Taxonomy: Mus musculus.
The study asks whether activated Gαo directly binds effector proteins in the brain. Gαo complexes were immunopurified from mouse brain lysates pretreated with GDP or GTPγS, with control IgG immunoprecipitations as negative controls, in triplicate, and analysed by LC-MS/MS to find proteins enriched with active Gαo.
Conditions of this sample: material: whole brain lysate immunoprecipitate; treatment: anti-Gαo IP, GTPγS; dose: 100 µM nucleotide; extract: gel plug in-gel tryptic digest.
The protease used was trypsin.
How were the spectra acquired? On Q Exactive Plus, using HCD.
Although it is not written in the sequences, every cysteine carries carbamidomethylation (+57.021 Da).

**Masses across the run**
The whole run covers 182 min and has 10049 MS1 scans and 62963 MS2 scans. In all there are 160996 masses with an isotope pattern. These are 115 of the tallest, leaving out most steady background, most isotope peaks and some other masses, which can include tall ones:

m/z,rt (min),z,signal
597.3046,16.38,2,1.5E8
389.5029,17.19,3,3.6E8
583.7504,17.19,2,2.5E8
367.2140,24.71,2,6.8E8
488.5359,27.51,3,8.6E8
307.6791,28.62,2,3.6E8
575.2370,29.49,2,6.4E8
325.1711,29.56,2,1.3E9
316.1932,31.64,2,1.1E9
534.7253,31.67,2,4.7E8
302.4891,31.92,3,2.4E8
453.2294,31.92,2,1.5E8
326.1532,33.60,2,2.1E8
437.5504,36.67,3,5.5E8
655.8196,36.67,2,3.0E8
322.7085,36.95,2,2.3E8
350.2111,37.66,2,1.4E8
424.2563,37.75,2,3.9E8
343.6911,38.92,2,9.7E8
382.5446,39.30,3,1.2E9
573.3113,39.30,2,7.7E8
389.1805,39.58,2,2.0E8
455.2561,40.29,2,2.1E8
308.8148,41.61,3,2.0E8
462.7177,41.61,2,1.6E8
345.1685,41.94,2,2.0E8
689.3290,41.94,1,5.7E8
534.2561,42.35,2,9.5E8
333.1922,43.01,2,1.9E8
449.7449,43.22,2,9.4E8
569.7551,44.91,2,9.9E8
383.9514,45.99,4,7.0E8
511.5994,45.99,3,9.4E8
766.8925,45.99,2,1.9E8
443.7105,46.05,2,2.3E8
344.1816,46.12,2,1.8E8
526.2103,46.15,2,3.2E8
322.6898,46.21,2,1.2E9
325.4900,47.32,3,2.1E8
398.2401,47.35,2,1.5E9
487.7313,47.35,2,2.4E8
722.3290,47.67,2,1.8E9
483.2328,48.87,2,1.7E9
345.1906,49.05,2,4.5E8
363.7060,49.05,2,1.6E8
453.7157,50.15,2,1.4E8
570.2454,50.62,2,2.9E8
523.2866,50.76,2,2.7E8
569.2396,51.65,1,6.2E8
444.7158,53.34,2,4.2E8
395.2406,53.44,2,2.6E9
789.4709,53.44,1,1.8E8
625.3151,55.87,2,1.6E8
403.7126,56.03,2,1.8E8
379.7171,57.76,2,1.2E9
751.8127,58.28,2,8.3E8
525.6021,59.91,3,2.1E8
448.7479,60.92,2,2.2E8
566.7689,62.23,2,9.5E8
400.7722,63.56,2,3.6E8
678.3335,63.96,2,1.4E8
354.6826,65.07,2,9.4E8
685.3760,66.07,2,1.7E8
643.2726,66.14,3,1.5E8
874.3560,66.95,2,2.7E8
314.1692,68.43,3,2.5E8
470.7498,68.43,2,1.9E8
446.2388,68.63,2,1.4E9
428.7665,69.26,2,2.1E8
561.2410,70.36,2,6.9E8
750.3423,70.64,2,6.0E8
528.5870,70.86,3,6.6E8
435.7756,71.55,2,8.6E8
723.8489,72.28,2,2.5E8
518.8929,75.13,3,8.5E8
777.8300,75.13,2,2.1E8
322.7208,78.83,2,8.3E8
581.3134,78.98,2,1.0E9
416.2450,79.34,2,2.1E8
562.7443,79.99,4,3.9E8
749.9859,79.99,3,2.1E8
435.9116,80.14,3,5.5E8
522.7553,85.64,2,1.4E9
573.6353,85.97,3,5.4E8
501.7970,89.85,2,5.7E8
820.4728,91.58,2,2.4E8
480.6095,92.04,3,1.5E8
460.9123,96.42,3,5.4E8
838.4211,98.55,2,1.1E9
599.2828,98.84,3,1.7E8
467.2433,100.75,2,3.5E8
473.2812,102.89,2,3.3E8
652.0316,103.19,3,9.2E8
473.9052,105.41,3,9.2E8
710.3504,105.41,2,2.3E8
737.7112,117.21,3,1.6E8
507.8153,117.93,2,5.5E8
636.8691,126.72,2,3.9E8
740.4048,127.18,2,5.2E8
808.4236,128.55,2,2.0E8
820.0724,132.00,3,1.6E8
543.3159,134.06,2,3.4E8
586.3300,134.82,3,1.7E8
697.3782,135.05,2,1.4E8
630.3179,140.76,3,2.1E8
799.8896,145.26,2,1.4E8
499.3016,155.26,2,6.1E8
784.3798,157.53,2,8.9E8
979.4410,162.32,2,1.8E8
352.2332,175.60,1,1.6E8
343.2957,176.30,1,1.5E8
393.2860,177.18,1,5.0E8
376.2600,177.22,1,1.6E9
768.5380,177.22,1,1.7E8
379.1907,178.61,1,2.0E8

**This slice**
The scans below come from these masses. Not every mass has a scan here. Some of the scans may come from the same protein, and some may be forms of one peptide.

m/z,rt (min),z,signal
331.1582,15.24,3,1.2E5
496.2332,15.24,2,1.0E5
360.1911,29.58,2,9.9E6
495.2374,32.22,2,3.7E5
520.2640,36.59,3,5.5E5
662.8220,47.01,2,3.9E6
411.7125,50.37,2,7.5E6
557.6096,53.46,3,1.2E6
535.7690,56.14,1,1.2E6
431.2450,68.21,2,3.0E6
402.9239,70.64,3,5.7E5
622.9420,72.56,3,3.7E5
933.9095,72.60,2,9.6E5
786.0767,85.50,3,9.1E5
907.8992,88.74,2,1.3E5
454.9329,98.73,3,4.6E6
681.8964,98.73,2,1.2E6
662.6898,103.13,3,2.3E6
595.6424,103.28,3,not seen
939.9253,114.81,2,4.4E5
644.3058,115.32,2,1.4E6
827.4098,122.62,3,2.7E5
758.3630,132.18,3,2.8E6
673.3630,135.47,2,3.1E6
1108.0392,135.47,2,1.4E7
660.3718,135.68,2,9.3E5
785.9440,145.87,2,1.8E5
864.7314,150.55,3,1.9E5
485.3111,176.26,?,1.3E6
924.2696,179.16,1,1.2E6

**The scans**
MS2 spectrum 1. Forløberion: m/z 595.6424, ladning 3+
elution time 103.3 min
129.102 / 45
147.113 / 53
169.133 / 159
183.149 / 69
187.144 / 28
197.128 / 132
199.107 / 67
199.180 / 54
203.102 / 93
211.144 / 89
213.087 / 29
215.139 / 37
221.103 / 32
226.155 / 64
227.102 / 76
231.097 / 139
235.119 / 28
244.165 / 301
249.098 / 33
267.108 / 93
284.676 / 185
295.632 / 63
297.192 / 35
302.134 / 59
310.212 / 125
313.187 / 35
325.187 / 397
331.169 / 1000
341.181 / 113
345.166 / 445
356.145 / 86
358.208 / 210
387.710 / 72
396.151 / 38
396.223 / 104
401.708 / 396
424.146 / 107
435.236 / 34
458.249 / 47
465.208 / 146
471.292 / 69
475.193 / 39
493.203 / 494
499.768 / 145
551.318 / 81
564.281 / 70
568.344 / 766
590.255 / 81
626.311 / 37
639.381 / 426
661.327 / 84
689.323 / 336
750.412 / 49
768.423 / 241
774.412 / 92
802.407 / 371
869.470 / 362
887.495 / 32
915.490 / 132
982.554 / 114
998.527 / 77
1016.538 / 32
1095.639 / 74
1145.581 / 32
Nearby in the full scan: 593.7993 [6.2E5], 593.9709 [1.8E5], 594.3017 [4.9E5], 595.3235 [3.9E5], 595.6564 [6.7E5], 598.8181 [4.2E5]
Marked peaks:
y1-H2O	129.102
y1	147.113
y2-H2O	226.155
y2	244.165
y5++	284.676
int(TEA)	302.134
int(PLN)	325.187
y3-NH3	341.181
int(PEE)	356.145
y3	358.208
int(APLN)	396.223
y8++	435.236
y4	471.292
y5-NH3	551.318
y5	568.344
y6	639.381
y7-H2O	750.412
y7	768.423
y8	869.470
First choice: APEEPPTPPTEAPLNPK
Estimated probability: 99%

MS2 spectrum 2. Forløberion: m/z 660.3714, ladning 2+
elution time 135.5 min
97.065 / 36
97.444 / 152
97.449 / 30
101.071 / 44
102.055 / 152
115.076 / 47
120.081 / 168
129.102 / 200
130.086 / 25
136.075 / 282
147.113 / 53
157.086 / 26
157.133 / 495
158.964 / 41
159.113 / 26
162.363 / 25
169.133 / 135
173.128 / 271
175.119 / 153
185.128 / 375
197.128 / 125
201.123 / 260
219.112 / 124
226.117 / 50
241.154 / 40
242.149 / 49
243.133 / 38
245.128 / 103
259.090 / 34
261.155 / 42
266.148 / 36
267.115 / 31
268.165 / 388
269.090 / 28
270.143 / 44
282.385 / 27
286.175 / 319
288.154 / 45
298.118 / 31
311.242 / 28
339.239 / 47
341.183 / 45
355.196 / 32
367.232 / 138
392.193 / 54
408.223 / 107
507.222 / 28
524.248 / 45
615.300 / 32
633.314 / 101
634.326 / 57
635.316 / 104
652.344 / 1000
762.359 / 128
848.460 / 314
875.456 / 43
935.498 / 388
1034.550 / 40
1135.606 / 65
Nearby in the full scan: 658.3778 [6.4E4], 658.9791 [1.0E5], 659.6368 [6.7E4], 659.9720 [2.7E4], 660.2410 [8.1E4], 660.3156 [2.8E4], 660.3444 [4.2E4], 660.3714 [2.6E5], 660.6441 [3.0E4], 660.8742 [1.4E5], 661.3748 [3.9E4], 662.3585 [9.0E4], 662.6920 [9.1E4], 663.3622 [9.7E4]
Marked peaks:
imm. F	120.081
y1-H2O	129.102
y1-NH3	130.086
y1	147.113
a2	157.133
int(PV-CO)	169.133
int(TV-CO)	173.128
b2	185.128
int(PV)	197.128
int(TV)	201.123
int(PF)	245.128
y2	261.155
b3-H2O	268.165
int(TVS-H2O)	270.143
b3	286.175
int(TVS)	288.154
b4-H2O	367.232
int(PFF)	392.193
y3	408.223
y5-NH3	635.316
y5	652.344
y7	848.460
y8	935.498
y9	1034.550
y10	1135.606
First choice: AITVSPVPFFNK
Estimated probability: 99%

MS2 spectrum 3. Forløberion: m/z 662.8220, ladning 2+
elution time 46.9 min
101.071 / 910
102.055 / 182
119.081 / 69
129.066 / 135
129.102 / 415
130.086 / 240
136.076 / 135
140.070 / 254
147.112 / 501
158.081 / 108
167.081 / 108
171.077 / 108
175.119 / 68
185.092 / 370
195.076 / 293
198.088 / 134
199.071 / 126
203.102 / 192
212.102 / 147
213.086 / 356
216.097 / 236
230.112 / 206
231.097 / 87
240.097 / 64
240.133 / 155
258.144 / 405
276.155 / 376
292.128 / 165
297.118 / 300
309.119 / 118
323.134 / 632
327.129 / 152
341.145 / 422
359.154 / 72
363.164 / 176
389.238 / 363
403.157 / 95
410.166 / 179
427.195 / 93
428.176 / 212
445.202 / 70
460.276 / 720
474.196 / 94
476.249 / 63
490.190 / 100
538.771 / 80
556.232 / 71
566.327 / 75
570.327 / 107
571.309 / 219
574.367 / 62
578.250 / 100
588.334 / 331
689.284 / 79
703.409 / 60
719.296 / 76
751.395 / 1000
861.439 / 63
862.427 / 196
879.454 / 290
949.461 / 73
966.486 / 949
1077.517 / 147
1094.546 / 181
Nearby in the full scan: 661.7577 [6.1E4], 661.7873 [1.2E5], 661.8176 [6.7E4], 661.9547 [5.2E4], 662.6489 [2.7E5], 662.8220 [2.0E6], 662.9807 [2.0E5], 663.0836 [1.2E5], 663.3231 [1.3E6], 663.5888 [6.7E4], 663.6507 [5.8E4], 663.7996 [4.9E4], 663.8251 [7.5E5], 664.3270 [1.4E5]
Marked peaks:
imm. Q	101.071
a1	102.055
y1-H2O	129.102
y1-NH3	130.086
imm. Y	136.076
y1	147.112
int(QS-H2O)	198.088
a2	203.102
int(TQ-H2O)	212.102
b2-H2O	213.086
int(QS)	216.097
int(TQ)	230.112
b2	231.097
y2-H2O	258.144
y2	276.155
int(QY)	292.128
b3-H2O	341.145
b3	359.154
int(YQA)	363.164
y3	389.238
b4-H2O	428.176
int(TQSQ)	445.202
y4	460.276
int(YQAL)	476.249
y9-H2O++	538.771
b5-H2O	556.232
y5-H2O	570.327
y5-NH3	571.309
y5	588.334
b6-H2O	719.296
y6	751.395
y7-H2O	861.439
y7-NH3	862.427
y7	879.454
y8-NH3	949.461
y8	966.486
y9-NH3	1077.517
y9	1094.546
First choice: ETQSQYQALEK
Estimated probability: 99%

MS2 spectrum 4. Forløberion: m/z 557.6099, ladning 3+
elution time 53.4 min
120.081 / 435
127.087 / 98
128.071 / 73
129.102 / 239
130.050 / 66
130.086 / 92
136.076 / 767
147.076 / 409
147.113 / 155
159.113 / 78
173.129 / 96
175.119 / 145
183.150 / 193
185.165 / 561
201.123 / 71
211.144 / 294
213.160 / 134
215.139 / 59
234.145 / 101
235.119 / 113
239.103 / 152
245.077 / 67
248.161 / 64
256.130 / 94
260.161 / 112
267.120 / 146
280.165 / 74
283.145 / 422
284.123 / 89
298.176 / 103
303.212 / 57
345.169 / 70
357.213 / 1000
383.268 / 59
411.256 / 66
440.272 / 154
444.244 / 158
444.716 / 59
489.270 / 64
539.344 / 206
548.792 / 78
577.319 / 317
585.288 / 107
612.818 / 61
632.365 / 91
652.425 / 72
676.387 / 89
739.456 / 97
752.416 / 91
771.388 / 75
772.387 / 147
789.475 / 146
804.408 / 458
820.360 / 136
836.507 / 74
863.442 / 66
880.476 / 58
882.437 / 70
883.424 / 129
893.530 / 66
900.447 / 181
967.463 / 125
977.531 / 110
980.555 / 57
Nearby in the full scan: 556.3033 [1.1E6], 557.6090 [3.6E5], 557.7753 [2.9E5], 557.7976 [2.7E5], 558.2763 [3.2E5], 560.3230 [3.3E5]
Marked peaks:
a1	127.087
y1-H2O	129.102
y1-NH3	130.086
imm. Y	136.076
y1	147.113
a2	256.130
int(PSI-H2O)	280.165
b2	284.123
int(PSI)	298.176
y2	303.212
y3	440.272
y4	539.344
y11++	612.818
y5	652.425
y6	739.456
y7	836.507
y8	893.530
y9	980.555
First choice: [Delta:H(2)C(2)]-QEYDESGPSIVHRK
Estimated probability: 70%
Other possibilities: something else (30%)

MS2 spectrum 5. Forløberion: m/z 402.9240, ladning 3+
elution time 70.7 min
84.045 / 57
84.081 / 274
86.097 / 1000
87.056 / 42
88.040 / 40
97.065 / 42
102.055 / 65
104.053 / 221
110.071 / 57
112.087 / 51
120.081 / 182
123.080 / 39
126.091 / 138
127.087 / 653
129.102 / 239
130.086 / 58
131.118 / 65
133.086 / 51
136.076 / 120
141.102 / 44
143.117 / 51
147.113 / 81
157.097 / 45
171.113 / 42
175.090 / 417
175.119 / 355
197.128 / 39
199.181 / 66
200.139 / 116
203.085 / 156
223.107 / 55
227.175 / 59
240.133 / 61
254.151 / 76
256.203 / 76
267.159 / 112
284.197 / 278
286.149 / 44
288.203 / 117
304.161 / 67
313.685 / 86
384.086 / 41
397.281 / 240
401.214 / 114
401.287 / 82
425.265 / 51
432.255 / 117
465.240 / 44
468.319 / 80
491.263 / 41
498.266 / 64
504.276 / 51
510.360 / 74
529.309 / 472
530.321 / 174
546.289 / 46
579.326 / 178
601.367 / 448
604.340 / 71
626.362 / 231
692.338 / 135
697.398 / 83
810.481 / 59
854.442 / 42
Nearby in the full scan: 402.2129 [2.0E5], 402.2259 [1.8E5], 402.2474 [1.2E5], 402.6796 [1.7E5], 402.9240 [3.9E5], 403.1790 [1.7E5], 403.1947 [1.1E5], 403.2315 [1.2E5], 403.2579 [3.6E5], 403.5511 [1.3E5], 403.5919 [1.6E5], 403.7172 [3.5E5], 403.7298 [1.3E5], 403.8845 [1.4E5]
Marked peaks:
imm. E-H2O	84.045
imm. K-NH3	84.081
imm. L/I	86.097
imm. E	102.055
imm. R-NH3	112.087
y1-H2O	129.102
y1-NH3	130.086
y1	147.113
a2	256.203
b2	284.197
y5++	313.685
b3	397.281
y3	432.255
b4	510.360
y4	529.309
y5	626.362
y6	697.398
y7	810.481
First choice: [Acetyl]-IKIIAPPERK
Estimated probability: 85%
Other possibilities: something else (15%)

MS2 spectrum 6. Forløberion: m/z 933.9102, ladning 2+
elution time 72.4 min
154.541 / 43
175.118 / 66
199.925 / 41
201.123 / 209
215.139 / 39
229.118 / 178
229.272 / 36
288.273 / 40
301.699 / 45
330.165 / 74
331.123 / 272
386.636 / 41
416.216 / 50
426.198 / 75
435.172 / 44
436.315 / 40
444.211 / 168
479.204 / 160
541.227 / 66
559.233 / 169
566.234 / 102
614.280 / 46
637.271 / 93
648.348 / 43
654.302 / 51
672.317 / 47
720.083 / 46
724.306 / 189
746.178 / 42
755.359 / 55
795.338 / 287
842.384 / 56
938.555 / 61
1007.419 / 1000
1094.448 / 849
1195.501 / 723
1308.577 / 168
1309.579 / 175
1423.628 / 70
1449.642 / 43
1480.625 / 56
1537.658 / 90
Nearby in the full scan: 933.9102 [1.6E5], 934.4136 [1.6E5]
Marked peaks:
y1	175.118
a2	201.123
int(LT)	215.139
b2	229.118
b3	330.165
int(TGGD)	331.123
a5	416.216
b5-H2O	426.198
b5	444.211
y4	479.204
b6-H2O	541.227
b6	559.233
y5	566.234
y6	637.271
b7-H2O	654.302
b7	672.317
y7	724.306
b8-H2O	755.359
y8	795.338
b9-H2O	842.384
y10	1007.419
y11	1094.448
y12	1195.501
y13	1308.577
y13 iso1	1309.579
y14	1423.628
y15	1480.625
y16	1537.658
First choice: DLTGGDLTSPDASASSCGR
Estimated probability: 99%

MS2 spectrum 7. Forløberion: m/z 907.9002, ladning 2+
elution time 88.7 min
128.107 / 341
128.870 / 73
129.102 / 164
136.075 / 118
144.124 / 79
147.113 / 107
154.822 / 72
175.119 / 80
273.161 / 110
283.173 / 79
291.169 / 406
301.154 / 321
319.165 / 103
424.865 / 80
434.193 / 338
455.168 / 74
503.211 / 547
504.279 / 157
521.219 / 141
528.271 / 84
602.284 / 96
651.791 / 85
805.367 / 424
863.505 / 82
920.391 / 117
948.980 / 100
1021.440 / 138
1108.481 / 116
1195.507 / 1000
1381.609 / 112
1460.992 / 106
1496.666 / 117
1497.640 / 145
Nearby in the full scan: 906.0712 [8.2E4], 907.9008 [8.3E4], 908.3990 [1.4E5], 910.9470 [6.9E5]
Marked peaks:
a1	128.107
imm. Y	136.075
y1	175.119
a2	291.169
b2-H2O	301.154
b2	319.165
b3	434.193
b4-H2O	503.211
y4	504.279
b4	521.219
b5-H2O	602.284
y7	805.367
y8	920.391
y9	1021.440
y10	1108.481
y11	1195.507
y13	1381.609
First choice: [Acetyl]-LYDSVSSTDGEDSLER
Estimated probability: 90%

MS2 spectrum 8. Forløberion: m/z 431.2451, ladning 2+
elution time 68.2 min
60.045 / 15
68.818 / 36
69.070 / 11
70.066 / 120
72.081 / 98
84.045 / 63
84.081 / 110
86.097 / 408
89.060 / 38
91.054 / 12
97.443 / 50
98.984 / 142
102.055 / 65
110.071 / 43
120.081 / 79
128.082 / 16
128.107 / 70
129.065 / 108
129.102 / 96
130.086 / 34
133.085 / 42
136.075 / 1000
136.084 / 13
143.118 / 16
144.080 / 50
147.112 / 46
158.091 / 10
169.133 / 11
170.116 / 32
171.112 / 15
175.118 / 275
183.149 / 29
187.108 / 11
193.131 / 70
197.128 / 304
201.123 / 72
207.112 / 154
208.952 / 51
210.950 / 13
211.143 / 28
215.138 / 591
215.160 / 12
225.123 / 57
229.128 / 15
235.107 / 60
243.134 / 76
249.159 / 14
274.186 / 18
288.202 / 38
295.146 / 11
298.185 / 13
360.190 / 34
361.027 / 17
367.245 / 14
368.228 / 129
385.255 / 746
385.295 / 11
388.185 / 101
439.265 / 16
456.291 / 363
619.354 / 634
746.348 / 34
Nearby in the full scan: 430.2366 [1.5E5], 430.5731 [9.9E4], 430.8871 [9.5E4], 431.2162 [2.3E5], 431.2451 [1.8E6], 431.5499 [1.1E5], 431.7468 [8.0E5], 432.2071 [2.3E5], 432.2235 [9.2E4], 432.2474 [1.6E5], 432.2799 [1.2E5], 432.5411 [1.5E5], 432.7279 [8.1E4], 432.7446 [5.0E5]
Marked peaks:
imm. P	70.066
imm. E-H2O	84.045
imm. L/I	86.097
a1	102.055
imm. Y	136.075
y1-NH3	158.091
y1	175.118
int(PI-CO)	183.149
int(YA-CO)	207.112
int(PI)	211.143
a2	215.138
b2-H2O	225.123
int(YA)	235.107
b2	243.134
y2	288.202
y3-H2O	367.245
y3-NH3	368.228
y3	385.255
b3-H2O	388.185
y4-NH3	439.265
y4	456.291
y5	619.354
First choice: EIYAPIR
Estimated probability: 99%

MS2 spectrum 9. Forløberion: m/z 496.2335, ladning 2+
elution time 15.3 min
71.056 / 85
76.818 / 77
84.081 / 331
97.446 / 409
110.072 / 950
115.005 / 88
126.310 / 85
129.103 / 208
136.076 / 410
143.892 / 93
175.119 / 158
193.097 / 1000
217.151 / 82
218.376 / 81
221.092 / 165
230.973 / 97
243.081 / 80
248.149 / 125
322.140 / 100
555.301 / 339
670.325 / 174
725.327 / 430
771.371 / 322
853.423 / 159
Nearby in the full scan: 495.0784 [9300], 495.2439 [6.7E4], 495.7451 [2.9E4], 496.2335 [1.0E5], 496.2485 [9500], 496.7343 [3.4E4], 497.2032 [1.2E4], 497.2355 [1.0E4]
Marked peaks:
imm. K-NH3	84.081
imm. H	110.072
y1-H2O	129.103
imm. Y	136.076
a2	193.097
b2	221.092
b3	322.140
y4	555.301
y5	670.325
y6	771.371
First choice: GYTDHDRK
Estimated probability: 90%

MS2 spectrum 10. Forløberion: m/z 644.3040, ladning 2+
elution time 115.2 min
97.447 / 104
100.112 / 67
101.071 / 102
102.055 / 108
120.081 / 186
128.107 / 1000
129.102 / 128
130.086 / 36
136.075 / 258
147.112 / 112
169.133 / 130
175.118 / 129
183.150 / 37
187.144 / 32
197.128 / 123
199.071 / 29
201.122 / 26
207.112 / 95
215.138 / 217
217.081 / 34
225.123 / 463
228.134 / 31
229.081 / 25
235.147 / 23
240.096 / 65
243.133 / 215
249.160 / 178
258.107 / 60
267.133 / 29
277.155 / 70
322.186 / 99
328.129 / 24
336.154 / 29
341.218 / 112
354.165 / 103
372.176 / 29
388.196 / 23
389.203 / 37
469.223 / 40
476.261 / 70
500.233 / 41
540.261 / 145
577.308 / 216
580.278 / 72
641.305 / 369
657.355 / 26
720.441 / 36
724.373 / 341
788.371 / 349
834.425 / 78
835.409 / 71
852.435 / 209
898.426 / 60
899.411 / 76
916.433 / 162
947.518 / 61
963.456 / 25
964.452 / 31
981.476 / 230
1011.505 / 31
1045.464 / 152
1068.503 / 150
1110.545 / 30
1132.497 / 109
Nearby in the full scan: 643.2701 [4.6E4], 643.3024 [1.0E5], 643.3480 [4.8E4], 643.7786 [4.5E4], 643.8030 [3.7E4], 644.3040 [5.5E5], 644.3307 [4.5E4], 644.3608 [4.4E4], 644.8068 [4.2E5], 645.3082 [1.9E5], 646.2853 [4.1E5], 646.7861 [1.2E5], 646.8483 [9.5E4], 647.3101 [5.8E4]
Marked peaks:
imm. Q	101.071
imm. E	102.055
y1-H2O	129.102
y1-NH3	130.086
y1	147.112
a2	215.138
b2-H2O	225.123
b2	243.133
b3-H2O	354.165
b3	372.176
b4	500.233
y7-H2O	898.426
y7-NH3	899.411
y7	916.433
y8	1045.464
First choice: LEEQKCHSEK
Estimated probability: 98%

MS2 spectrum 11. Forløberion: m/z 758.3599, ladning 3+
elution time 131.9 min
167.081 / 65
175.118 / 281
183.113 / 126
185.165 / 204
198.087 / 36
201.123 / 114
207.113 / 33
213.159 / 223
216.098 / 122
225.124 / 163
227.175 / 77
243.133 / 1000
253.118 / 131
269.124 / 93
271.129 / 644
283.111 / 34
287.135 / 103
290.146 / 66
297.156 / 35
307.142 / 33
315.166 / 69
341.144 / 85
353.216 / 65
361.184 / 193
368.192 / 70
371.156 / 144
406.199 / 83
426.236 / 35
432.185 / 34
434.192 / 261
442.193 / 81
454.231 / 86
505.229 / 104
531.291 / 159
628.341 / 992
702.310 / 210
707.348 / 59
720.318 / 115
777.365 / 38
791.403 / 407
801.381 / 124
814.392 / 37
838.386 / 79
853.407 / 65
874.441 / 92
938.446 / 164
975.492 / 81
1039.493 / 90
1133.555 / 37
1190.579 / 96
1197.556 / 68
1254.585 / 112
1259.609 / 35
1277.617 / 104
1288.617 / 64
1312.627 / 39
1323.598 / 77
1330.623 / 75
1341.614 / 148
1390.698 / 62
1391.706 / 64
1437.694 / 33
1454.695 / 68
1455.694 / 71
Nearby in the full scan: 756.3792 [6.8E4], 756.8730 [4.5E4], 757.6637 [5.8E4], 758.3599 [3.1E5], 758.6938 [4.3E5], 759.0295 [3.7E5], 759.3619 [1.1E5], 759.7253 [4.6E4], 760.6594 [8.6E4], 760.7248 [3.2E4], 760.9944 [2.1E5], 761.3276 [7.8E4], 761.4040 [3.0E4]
Marked peaks:
y1	175.118
int(TV-H2O)	183.113
int(VL-CO)	185.165
int(NT-H2O)	198.087
int(TV)	201.123
int(VL)	213.159
int(NT)	216.098
a2	243.133
b2-H2O	253.118
int(ANT-H2O)	269.124
b2	271.129
int(ANT)	287.135
y2	290.146
int(NTV-H2O)	297.156
int(NTV)	315.166
y3	361.184
a3	406.199
b3	434.192
int(PGIAD)	454.231
b4	505.229
y5	531.291
y6	628.341
b6-H2O	702.310
b6	720.318
y7	791.403
b7-H2O	801.381
y8-CH4SO	874.441
y8	938.446
y9-CH4SO	975.492
y9	1039.493
b11	1133.555
y12-CH4SO	1190.579
y11	1197.556
y12	1254.585
y13-CH4SO	1277.617
y13-H2O	1323.598
y13	1341.614
y14-CH4SO	1390.698
y14-CH4SO iso1	1391.706
y14	1454.695
y14 iso1	1455.694
First choice: [Acetyl]-DLYANTVLSGGTTM[Oxidation]YPGIADR
Estimated probability: 45%
Other possibilities: [Acetyl]-DLYANTVLSGGTTM[Oxidation]YPGLADR (45%); something else (10%)

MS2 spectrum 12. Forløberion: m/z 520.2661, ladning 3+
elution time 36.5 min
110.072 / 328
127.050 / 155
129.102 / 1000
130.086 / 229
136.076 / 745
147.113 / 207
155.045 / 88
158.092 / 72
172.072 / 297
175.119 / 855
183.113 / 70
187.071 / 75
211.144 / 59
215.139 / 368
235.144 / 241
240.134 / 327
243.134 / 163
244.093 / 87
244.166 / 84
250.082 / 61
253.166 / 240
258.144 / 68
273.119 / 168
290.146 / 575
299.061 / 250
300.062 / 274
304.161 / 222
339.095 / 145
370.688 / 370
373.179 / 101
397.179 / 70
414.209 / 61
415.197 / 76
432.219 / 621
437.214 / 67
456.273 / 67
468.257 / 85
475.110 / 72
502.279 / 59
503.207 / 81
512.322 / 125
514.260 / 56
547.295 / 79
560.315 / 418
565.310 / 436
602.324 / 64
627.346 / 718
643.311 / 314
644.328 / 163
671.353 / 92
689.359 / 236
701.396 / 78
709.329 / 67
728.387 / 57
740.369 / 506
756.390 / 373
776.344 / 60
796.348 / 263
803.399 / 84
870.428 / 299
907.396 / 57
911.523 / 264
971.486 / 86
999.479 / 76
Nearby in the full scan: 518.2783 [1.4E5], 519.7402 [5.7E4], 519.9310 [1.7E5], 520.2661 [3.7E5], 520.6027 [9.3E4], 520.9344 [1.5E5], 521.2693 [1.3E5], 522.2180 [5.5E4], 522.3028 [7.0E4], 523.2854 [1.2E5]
Marked peaks:
y1-NH3	158.092
y1	175.119
b2-NH3	253.166
y2	304.161
y3-H2O	414.209
y3-NH3	415.197
y3	432.219
b4	512.322
p-H2O+++	514.260
y4	560.315
b5	627.346
y5-H2O	671.353
y5	689.359
b6	756.390
y6	803.399
b7	870.428
a8	971.486
b8	999.479
First choice: LRLEDENEKQER
Estimated probability: 99%

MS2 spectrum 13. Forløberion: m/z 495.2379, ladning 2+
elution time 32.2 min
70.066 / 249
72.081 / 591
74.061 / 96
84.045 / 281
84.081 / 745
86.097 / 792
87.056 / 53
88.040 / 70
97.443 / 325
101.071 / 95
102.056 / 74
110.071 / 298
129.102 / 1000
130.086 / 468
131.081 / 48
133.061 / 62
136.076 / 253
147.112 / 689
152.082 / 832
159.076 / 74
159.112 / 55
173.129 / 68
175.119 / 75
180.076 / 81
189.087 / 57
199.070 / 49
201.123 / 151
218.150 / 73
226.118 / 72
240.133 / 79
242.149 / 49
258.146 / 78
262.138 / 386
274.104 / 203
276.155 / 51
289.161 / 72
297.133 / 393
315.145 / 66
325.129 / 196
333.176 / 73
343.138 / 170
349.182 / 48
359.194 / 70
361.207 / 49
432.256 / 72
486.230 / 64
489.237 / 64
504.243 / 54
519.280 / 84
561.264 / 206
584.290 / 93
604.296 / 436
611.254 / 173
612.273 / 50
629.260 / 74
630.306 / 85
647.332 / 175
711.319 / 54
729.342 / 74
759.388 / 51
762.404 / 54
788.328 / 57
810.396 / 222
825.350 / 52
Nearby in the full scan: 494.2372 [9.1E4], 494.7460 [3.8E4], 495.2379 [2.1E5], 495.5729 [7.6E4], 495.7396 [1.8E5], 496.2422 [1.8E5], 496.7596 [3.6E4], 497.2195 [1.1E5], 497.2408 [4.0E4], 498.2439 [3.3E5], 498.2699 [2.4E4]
Marked peaks:
imm. V	72.081
imm. T	74.061
imm. Q-NH3	84.045
imm. K-NH3	84.081
imm. D	88.040
imm. Q	101.071
imm. H	110.071
y1-H2O	129.102
y1-NH3	130.086
int(GT-CO)	131.081
imm. Y	136.076
y1	147.112
a1	152.082
int(GT)	159.076
int(TV-CO)	173.129
b1	180.076
int(TV)	201.123
int(GTV-H2O)	240.133
int(GTV)	258.146
y2	262.138
a2	315.145
b2-H2O	325.129
b2	343.138
y3	361.207
p-H2O++	486.230
y5	519.280
b5-H2O	611.254
b5	629.260
y6-NH3	630.306
y6	647.332
y7	810.396
b7-H2O	825.350
First choice: [Acetyl]-HYQGTVDK
Estimated probability: 90%

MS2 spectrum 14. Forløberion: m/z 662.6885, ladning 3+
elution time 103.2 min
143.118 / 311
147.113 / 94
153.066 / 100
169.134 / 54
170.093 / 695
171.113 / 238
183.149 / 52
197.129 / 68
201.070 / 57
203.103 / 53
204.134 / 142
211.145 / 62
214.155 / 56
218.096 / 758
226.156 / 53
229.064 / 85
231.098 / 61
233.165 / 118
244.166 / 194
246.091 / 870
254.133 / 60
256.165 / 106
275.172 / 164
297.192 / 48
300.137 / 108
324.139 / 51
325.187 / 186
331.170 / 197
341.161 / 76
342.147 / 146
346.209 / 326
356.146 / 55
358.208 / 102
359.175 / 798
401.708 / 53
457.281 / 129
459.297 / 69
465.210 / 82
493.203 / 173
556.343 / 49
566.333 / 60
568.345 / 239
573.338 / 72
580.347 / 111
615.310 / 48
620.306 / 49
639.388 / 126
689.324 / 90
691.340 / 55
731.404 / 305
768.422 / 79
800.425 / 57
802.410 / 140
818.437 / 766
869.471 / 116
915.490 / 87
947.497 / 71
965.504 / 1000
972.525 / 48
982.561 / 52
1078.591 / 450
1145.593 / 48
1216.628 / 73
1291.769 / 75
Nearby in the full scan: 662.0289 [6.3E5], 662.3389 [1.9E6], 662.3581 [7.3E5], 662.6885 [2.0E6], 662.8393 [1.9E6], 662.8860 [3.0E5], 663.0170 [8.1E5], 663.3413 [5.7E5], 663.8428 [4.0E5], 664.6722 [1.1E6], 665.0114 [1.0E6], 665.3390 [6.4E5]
Marked peaks:
a2	143.118
y1	147.113
b2	171.113
y2-H2O	226.156
y2	244.166
y3	358.208
y5	568.345
y6	639.388
y7	768.422
y8	869.471
y9	982.561
First choice: VAPEEHPMLLTEAPLNPK
Estimated probability: 90%
Further peaks fit a co-eluting peptide: NMLFSGTNIAAGK, 2+, precursor 662.34. Ions: y2 204.134, b2 246.091, y3 275.172, y4 346.209, b3 359.175, y6 573.338, y8 731.404, y9 818.437, y10 965.504, y11 1078.591

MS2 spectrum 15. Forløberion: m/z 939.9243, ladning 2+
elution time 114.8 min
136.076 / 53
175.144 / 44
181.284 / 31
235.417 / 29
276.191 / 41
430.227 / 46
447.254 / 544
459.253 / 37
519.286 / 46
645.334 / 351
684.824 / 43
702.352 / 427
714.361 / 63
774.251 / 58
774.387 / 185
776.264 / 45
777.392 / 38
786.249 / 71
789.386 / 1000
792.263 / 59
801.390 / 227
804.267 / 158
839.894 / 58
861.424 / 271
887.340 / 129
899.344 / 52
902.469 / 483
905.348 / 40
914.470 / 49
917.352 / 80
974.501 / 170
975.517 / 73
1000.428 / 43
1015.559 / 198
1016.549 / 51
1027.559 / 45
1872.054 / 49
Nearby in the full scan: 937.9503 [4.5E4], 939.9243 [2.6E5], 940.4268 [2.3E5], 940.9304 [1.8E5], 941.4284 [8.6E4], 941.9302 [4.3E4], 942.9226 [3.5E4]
Marked peaks: none made
First choice: none found

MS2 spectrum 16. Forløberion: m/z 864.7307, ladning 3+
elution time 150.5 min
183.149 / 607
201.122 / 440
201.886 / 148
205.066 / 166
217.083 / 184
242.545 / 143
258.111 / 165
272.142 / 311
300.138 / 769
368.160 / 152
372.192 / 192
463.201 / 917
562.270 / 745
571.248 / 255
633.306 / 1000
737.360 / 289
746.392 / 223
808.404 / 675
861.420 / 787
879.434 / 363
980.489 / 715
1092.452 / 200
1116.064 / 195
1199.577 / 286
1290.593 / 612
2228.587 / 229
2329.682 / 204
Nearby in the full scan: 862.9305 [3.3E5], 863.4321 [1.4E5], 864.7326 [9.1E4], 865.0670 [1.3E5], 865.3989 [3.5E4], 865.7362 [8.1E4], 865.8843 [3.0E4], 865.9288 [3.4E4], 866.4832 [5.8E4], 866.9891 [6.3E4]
Marked peaks:
int(SL)	201.122
a2	272.142
b2	300.138
b3	463.201
b4	562.270
b5	633.306
y7	737.360
b6	746.392
y8	808.404
b7	861.420
y9	879.434
y10	980.489
First choice: [Delta:H(2)C(2)]-LCYVALDFEQEM[Oxidation]ATAASSSSLEK
Estimated probability: 40%
Other possibilities: something else (60%)

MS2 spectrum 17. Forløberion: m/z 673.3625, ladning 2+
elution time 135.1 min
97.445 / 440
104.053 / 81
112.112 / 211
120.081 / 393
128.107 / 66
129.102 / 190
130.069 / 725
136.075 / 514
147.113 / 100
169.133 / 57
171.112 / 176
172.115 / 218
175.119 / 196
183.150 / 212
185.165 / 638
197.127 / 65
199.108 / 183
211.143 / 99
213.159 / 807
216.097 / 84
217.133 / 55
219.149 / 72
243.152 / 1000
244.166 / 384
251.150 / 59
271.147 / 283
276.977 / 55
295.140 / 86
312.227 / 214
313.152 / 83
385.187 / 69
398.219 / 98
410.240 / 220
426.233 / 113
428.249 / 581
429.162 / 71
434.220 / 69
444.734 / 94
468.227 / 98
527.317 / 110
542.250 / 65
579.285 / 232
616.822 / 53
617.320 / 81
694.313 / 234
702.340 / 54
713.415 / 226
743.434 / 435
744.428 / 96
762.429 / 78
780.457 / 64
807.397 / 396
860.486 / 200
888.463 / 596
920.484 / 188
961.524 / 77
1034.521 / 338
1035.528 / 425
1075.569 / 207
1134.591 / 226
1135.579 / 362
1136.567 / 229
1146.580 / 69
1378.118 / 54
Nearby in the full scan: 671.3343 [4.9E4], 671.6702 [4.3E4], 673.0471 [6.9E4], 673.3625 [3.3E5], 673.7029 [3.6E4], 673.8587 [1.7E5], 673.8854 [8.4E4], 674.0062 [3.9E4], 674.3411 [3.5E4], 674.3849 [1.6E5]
Marked peaks:
imm. F	120.081
y1	175.119
a2	183.150
b2	211.143
b4	426.233
y4	579.285
y10++	616.822
y5	694.313
y6	807.397
y7	920.484
y8	1034.521
y8 iso1	1035.528
y9	1135.579
First choice: LPTNLLDQFER
Estimated probability: 99%

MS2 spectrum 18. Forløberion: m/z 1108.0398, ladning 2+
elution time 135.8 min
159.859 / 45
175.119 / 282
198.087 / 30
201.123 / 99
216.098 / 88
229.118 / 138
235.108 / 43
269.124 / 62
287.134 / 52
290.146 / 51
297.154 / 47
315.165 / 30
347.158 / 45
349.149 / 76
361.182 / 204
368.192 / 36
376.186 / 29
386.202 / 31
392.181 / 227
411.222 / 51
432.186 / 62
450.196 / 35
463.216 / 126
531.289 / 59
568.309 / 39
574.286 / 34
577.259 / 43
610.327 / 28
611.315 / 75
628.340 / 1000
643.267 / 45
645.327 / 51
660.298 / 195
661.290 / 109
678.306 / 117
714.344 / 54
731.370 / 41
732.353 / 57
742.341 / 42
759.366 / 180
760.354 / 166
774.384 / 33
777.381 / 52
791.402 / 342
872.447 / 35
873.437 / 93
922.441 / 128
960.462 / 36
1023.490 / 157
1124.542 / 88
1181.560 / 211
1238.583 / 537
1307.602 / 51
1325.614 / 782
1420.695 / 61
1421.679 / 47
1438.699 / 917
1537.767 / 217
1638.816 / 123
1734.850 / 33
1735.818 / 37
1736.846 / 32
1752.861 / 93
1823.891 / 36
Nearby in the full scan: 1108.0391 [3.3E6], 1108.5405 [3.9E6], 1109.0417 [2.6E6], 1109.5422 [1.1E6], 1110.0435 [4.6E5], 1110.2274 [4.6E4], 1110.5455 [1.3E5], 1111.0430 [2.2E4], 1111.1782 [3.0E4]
Marked peaks:
y1	175.119
int(NT-H2O)	198.087
a2	201.123
int(NT)	216.098
b2	229.118
int(YA)	235.108
int(ANT-H2O)	269.124
int(ANT)	287.134
y2	290.146
int(NTV-H2O)	297.154
int(NTV)	315.165
int(YAN)	349.149
y3	361.182
int(ANTV)	386.202
b3	392.181
int(YANT)	450.196
b4	463.216
y5	531.289
b5	577.259
y6-H2O	610.327
y6-NH3	611.315
y6	628.340
b6-H2O	660.298
b6	678.306
b7-H2O	759.366
b7-NH3	760.354
y7-NH3	774.384
b7	777.381
y7	791.402
b8-H2O	872.447
b8-NH3	873.437
y8	922.441
b9-NH3	960.462
y9	1023.490
y10	1124.542
y11	1181.560
y12	1238.583
y13-H2O	1307.602
y13	1325.614
y14-H2O	1420.695
y14-NH3	1421.679
y14	1438.699
y15	1537.767
y16	1638.816
y17-H2O	1734.850
y17-NH3	1735.818
y17	1752.861
y18	1823.891
First choice: DLYANTVLSGGTTMYPGIADR
Estimated probability: 50%
Other possibilities: DLYANTVLSGGTTMYPGLADR (50%)

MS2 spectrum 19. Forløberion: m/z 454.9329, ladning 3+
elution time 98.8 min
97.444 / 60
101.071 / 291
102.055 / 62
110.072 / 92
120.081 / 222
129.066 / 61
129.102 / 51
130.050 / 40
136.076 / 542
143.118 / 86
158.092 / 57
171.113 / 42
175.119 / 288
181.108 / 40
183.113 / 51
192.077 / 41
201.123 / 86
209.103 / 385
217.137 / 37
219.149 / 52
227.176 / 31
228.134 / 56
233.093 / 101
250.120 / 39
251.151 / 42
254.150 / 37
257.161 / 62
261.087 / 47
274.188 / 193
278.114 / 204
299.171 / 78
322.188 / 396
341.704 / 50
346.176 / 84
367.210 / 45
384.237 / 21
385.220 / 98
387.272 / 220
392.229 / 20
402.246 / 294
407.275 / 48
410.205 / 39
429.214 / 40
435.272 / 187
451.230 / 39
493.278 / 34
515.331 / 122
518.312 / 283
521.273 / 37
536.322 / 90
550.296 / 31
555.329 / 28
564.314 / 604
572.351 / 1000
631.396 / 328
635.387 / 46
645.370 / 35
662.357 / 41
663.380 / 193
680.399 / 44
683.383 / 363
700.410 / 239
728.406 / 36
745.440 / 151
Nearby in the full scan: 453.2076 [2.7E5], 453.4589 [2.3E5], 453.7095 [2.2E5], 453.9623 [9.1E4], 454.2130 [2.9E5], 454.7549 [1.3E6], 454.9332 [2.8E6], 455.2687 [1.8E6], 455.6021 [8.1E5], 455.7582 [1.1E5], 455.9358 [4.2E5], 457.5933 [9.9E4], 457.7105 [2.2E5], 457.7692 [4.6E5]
Marked peaks:
imm. Q	101.071
imm. E	102.055
imm. H	110.072
int(GL-CO)	143.118
y1-NH3	158.092
int(GL)	171.113
y1	175.119
a2	181.108
b2	209.103
int(LL)	227.176
int(VQ)	228.134
int(HL)	251.151
y2-NH3	257.161
y2	274.188
int(QGL)	299.171
b3	322.188
y3-H2O	384.237
y3-NH3	385.220
y3	402.246
a4	407.275
b4	435.272
int(HLLE)	493.278
y4	515.331
a5	536.322
y5-NH3	555.329
b5	564.314
y5	572.351
a6	635.387
b6-H2O	645.370
b6	663.380
y6-NH3	683.383
y6	700.410
First choice: AHLLEVQGLQVR
Estimated probability: 99%

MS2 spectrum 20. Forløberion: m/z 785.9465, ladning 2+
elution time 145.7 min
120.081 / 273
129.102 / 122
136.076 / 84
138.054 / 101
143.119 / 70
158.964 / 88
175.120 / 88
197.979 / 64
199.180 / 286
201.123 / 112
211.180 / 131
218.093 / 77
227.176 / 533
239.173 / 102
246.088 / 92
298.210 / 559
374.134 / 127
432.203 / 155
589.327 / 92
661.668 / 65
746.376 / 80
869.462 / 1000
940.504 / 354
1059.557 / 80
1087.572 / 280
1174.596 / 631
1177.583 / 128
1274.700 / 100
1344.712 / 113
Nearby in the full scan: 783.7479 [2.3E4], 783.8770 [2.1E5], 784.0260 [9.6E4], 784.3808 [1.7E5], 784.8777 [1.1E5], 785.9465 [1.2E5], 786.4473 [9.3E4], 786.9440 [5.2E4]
Marked peaks:
imm. F	120.081
y1	175.120
a2	199.180
b2	227.176
b3	298.210
y3	432.203
y7	869.462
y8	940.504
y9	1087.572
y10	1174.596
y12	1344.712
First choice: ILAVSFAPLVQPCR
Estimated probability: 90%

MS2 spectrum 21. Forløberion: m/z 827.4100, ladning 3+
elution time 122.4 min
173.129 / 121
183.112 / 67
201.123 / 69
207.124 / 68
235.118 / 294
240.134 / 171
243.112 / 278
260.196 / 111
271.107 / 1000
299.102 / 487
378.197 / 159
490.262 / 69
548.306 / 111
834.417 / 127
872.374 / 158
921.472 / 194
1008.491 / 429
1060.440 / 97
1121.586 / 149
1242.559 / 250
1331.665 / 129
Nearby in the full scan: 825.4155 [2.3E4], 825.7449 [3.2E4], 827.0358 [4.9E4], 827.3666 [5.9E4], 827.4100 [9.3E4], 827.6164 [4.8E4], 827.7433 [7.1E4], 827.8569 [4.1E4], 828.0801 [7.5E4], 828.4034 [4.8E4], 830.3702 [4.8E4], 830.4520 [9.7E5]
Marked peaks:
y4	378.197
y6	548.306
y9	834.417
b7	872.374
y10	921.472
y11	1008.491
b9	1060.440
y12	1121.586
b11-H2O	1242.559
First choice: YEHDDIVSTVTVLSSGTQAVSGSK
Estimated probability: 90%

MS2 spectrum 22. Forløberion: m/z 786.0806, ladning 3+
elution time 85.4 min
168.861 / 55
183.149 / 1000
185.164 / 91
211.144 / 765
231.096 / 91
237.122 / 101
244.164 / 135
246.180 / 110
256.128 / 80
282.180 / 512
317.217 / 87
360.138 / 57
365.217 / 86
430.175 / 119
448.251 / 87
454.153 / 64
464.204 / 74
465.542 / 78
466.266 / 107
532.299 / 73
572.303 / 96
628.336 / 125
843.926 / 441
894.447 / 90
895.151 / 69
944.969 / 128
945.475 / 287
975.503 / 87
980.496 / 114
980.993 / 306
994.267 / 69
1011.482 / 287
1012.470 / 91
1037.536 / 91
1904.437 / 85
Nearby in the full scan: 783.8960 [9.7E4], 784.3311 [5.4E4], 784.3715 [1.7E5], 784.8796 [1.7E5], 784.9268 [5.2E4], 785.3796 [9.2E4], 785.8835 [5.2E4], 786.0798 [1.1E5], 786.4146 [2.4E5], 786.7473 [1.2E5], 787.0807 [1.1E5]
Marked peaks:
a2	183.149
b2	211.144
int(PSA)	256.128
b5-H2O	448.251
b5	466.266
y18++	945.475
b10	980.496
y19++	980.993
First choice: IPPSAAVSQELYEPGLEPSATAK as its M+1 isotope
Estimated probability: 55%
Other possibilities: something else (45%)

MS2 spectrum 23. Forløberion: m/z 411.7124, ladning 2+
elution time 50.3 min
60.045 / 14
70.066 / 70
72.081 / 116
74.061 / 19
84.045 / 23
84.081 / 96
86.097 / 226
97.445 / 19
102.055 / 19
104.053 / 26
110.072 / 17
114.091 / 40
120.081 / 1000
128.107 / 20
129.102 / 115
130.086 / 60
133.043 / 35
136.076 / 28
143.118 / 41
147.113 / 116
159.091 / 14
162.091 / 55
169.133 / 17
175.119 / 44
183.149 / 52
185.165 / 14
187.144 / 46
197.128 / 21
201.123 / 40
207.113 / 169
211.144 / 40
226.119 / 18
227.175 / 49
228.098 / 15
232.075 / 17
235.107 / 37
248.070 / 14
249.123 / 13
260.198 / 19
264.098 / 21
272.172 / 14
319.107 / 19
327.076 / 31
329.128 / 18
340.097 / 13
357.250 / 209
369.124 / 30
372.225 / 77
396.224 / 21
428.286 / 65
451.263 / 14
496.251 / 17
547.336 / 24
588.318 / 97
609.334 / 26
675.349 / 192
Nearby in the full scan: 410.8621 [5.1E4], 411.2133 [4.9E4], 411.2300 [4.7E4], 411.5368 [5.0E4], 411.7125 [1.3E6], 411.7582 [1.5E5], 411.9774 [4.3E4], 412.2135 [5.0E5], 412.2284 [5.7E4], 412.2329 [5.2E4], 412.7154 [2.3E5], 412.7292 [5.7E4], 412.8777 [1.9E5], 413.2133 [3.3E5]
Marked peaks:
imm. S	60.045
imm. P	70.066
imm. K-NH3	84.081
imm. L/I	86.097
imm. F	120.081
y1-H2O	129.102
y1-NH3	130.086
imm. C(cam)	133.043
y1	147.113
int(PI-CO)	183.149
a2	207.113
int(PI)	211.144
int(CA)	232.075
b2	235.107
int(SC)	248.070
y2	260.198
int(SCA)	319.107
int(CAP)	329.128
y3	357.250
y4	428.286
y5	588.318
y6	675.349
First choice: FSCAPIK
Estimated probability: 99%

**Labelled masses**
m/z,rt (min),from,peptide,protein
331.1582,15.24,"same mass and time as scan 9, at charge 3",GYTDHDRK,Pde2a
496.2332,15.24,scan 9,GYTDHDRK,Pde2a
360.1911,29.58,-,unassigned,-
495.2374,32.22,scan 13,[Acetyl]-HYQGTVDK,Stxbp1
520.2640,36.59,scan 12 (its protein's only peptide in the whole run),LRLEDENEKQER,Adcy1 (rests on one peptide)
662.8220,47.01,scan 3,ETQSQYQALEK,Ppp1r9a
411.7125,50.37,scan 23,FSCAPIK,Ppp1r9a
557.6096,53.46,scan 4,[Delta:H(2)C(2)]-QEYDESGPSIVHRK (uncertain),"Actb (or a close relative), if the peptide is right"
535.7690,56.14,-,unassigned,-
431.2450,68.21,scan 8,EIYAPIR,Hsdl1
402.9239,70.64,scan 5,[Acetyl]-IKIIAPPERK,Actb (or a close relative)
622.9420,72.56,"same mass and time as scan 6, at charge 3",DLTGGDLTSPDASASSCGR,Ppp1r9a
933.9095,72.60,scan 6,DLTGGDLTSPDASASSCGR,Ppp1r9a
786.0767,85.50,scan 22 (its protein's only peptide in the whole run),IPPSAAVSQELYEPGLEPSATAK as its M+1 isotope (uncertain),"Syne1, if the peptide is right (rests on one peptide)"
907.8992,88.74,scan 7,[Acetyl]-LYDSVSSTDGEDSLER,Ppp1r9a
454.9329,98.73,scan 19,AHLLEVQGLQVR,Ppp1r9a
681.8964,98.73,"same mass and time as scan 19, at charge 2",AHLLEVQGLQVR,Ppp1r9a
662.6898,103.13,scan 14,VAPEEHPMLLTEAPLNPK,a variant or close relative of Actb
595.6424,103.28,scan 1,APEEPPTPPTEAPLNPK,a variant or close relative of Actb
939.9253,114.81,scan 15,unassigned,-
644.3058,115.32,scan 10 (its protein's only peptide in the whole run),LEEQKCHSEK,Trim59 (rests on one peptide)
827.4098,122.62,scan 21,YEHDDIVSTVTVLSSGTQAVSGSK,Wdr77
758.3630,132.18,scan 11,[Acetyl]-DLYANTVLSGGTTM[Oxidation]YPGIADR (I or L uncertain),Actb (or a close relative)
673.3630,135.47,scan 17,LPTNLLDQFER,Dlgap1
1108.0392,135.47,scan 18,DLYANTVLSGGTTMYPGIADR (I or L uncertain),Actb (or a close relative)
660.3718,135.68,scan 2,AITVSPVPFFNK,Dnajc6
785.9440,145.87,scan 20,ILAVSFAPLVQPCR,Pcmtd2
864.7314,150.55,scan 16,[Delta:H(2)C(2)]-LCYVALDFEQEM[Oxidation]ATAASSSSLEK (only a guess),"Actb (or a close relative), if the peptide is right"
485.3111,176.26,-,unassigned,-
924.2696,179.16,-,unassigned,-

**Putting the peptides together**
- Scans 1, 5, 11, 14 and 18: 4 peptides of Actin, cytoplasmic 1 (Actb, P60710) or of its close relatives. Scans 4 and 16 may belong here too.
- Scans 3, 6, 7, 19 and 23: 5 peptides of Neurabin-1 (Ppp1r9a, H3BJD6). These scans cover residues 364-382, 460-466, 753-763, 799-810 and 904-919 of its 1292 residues.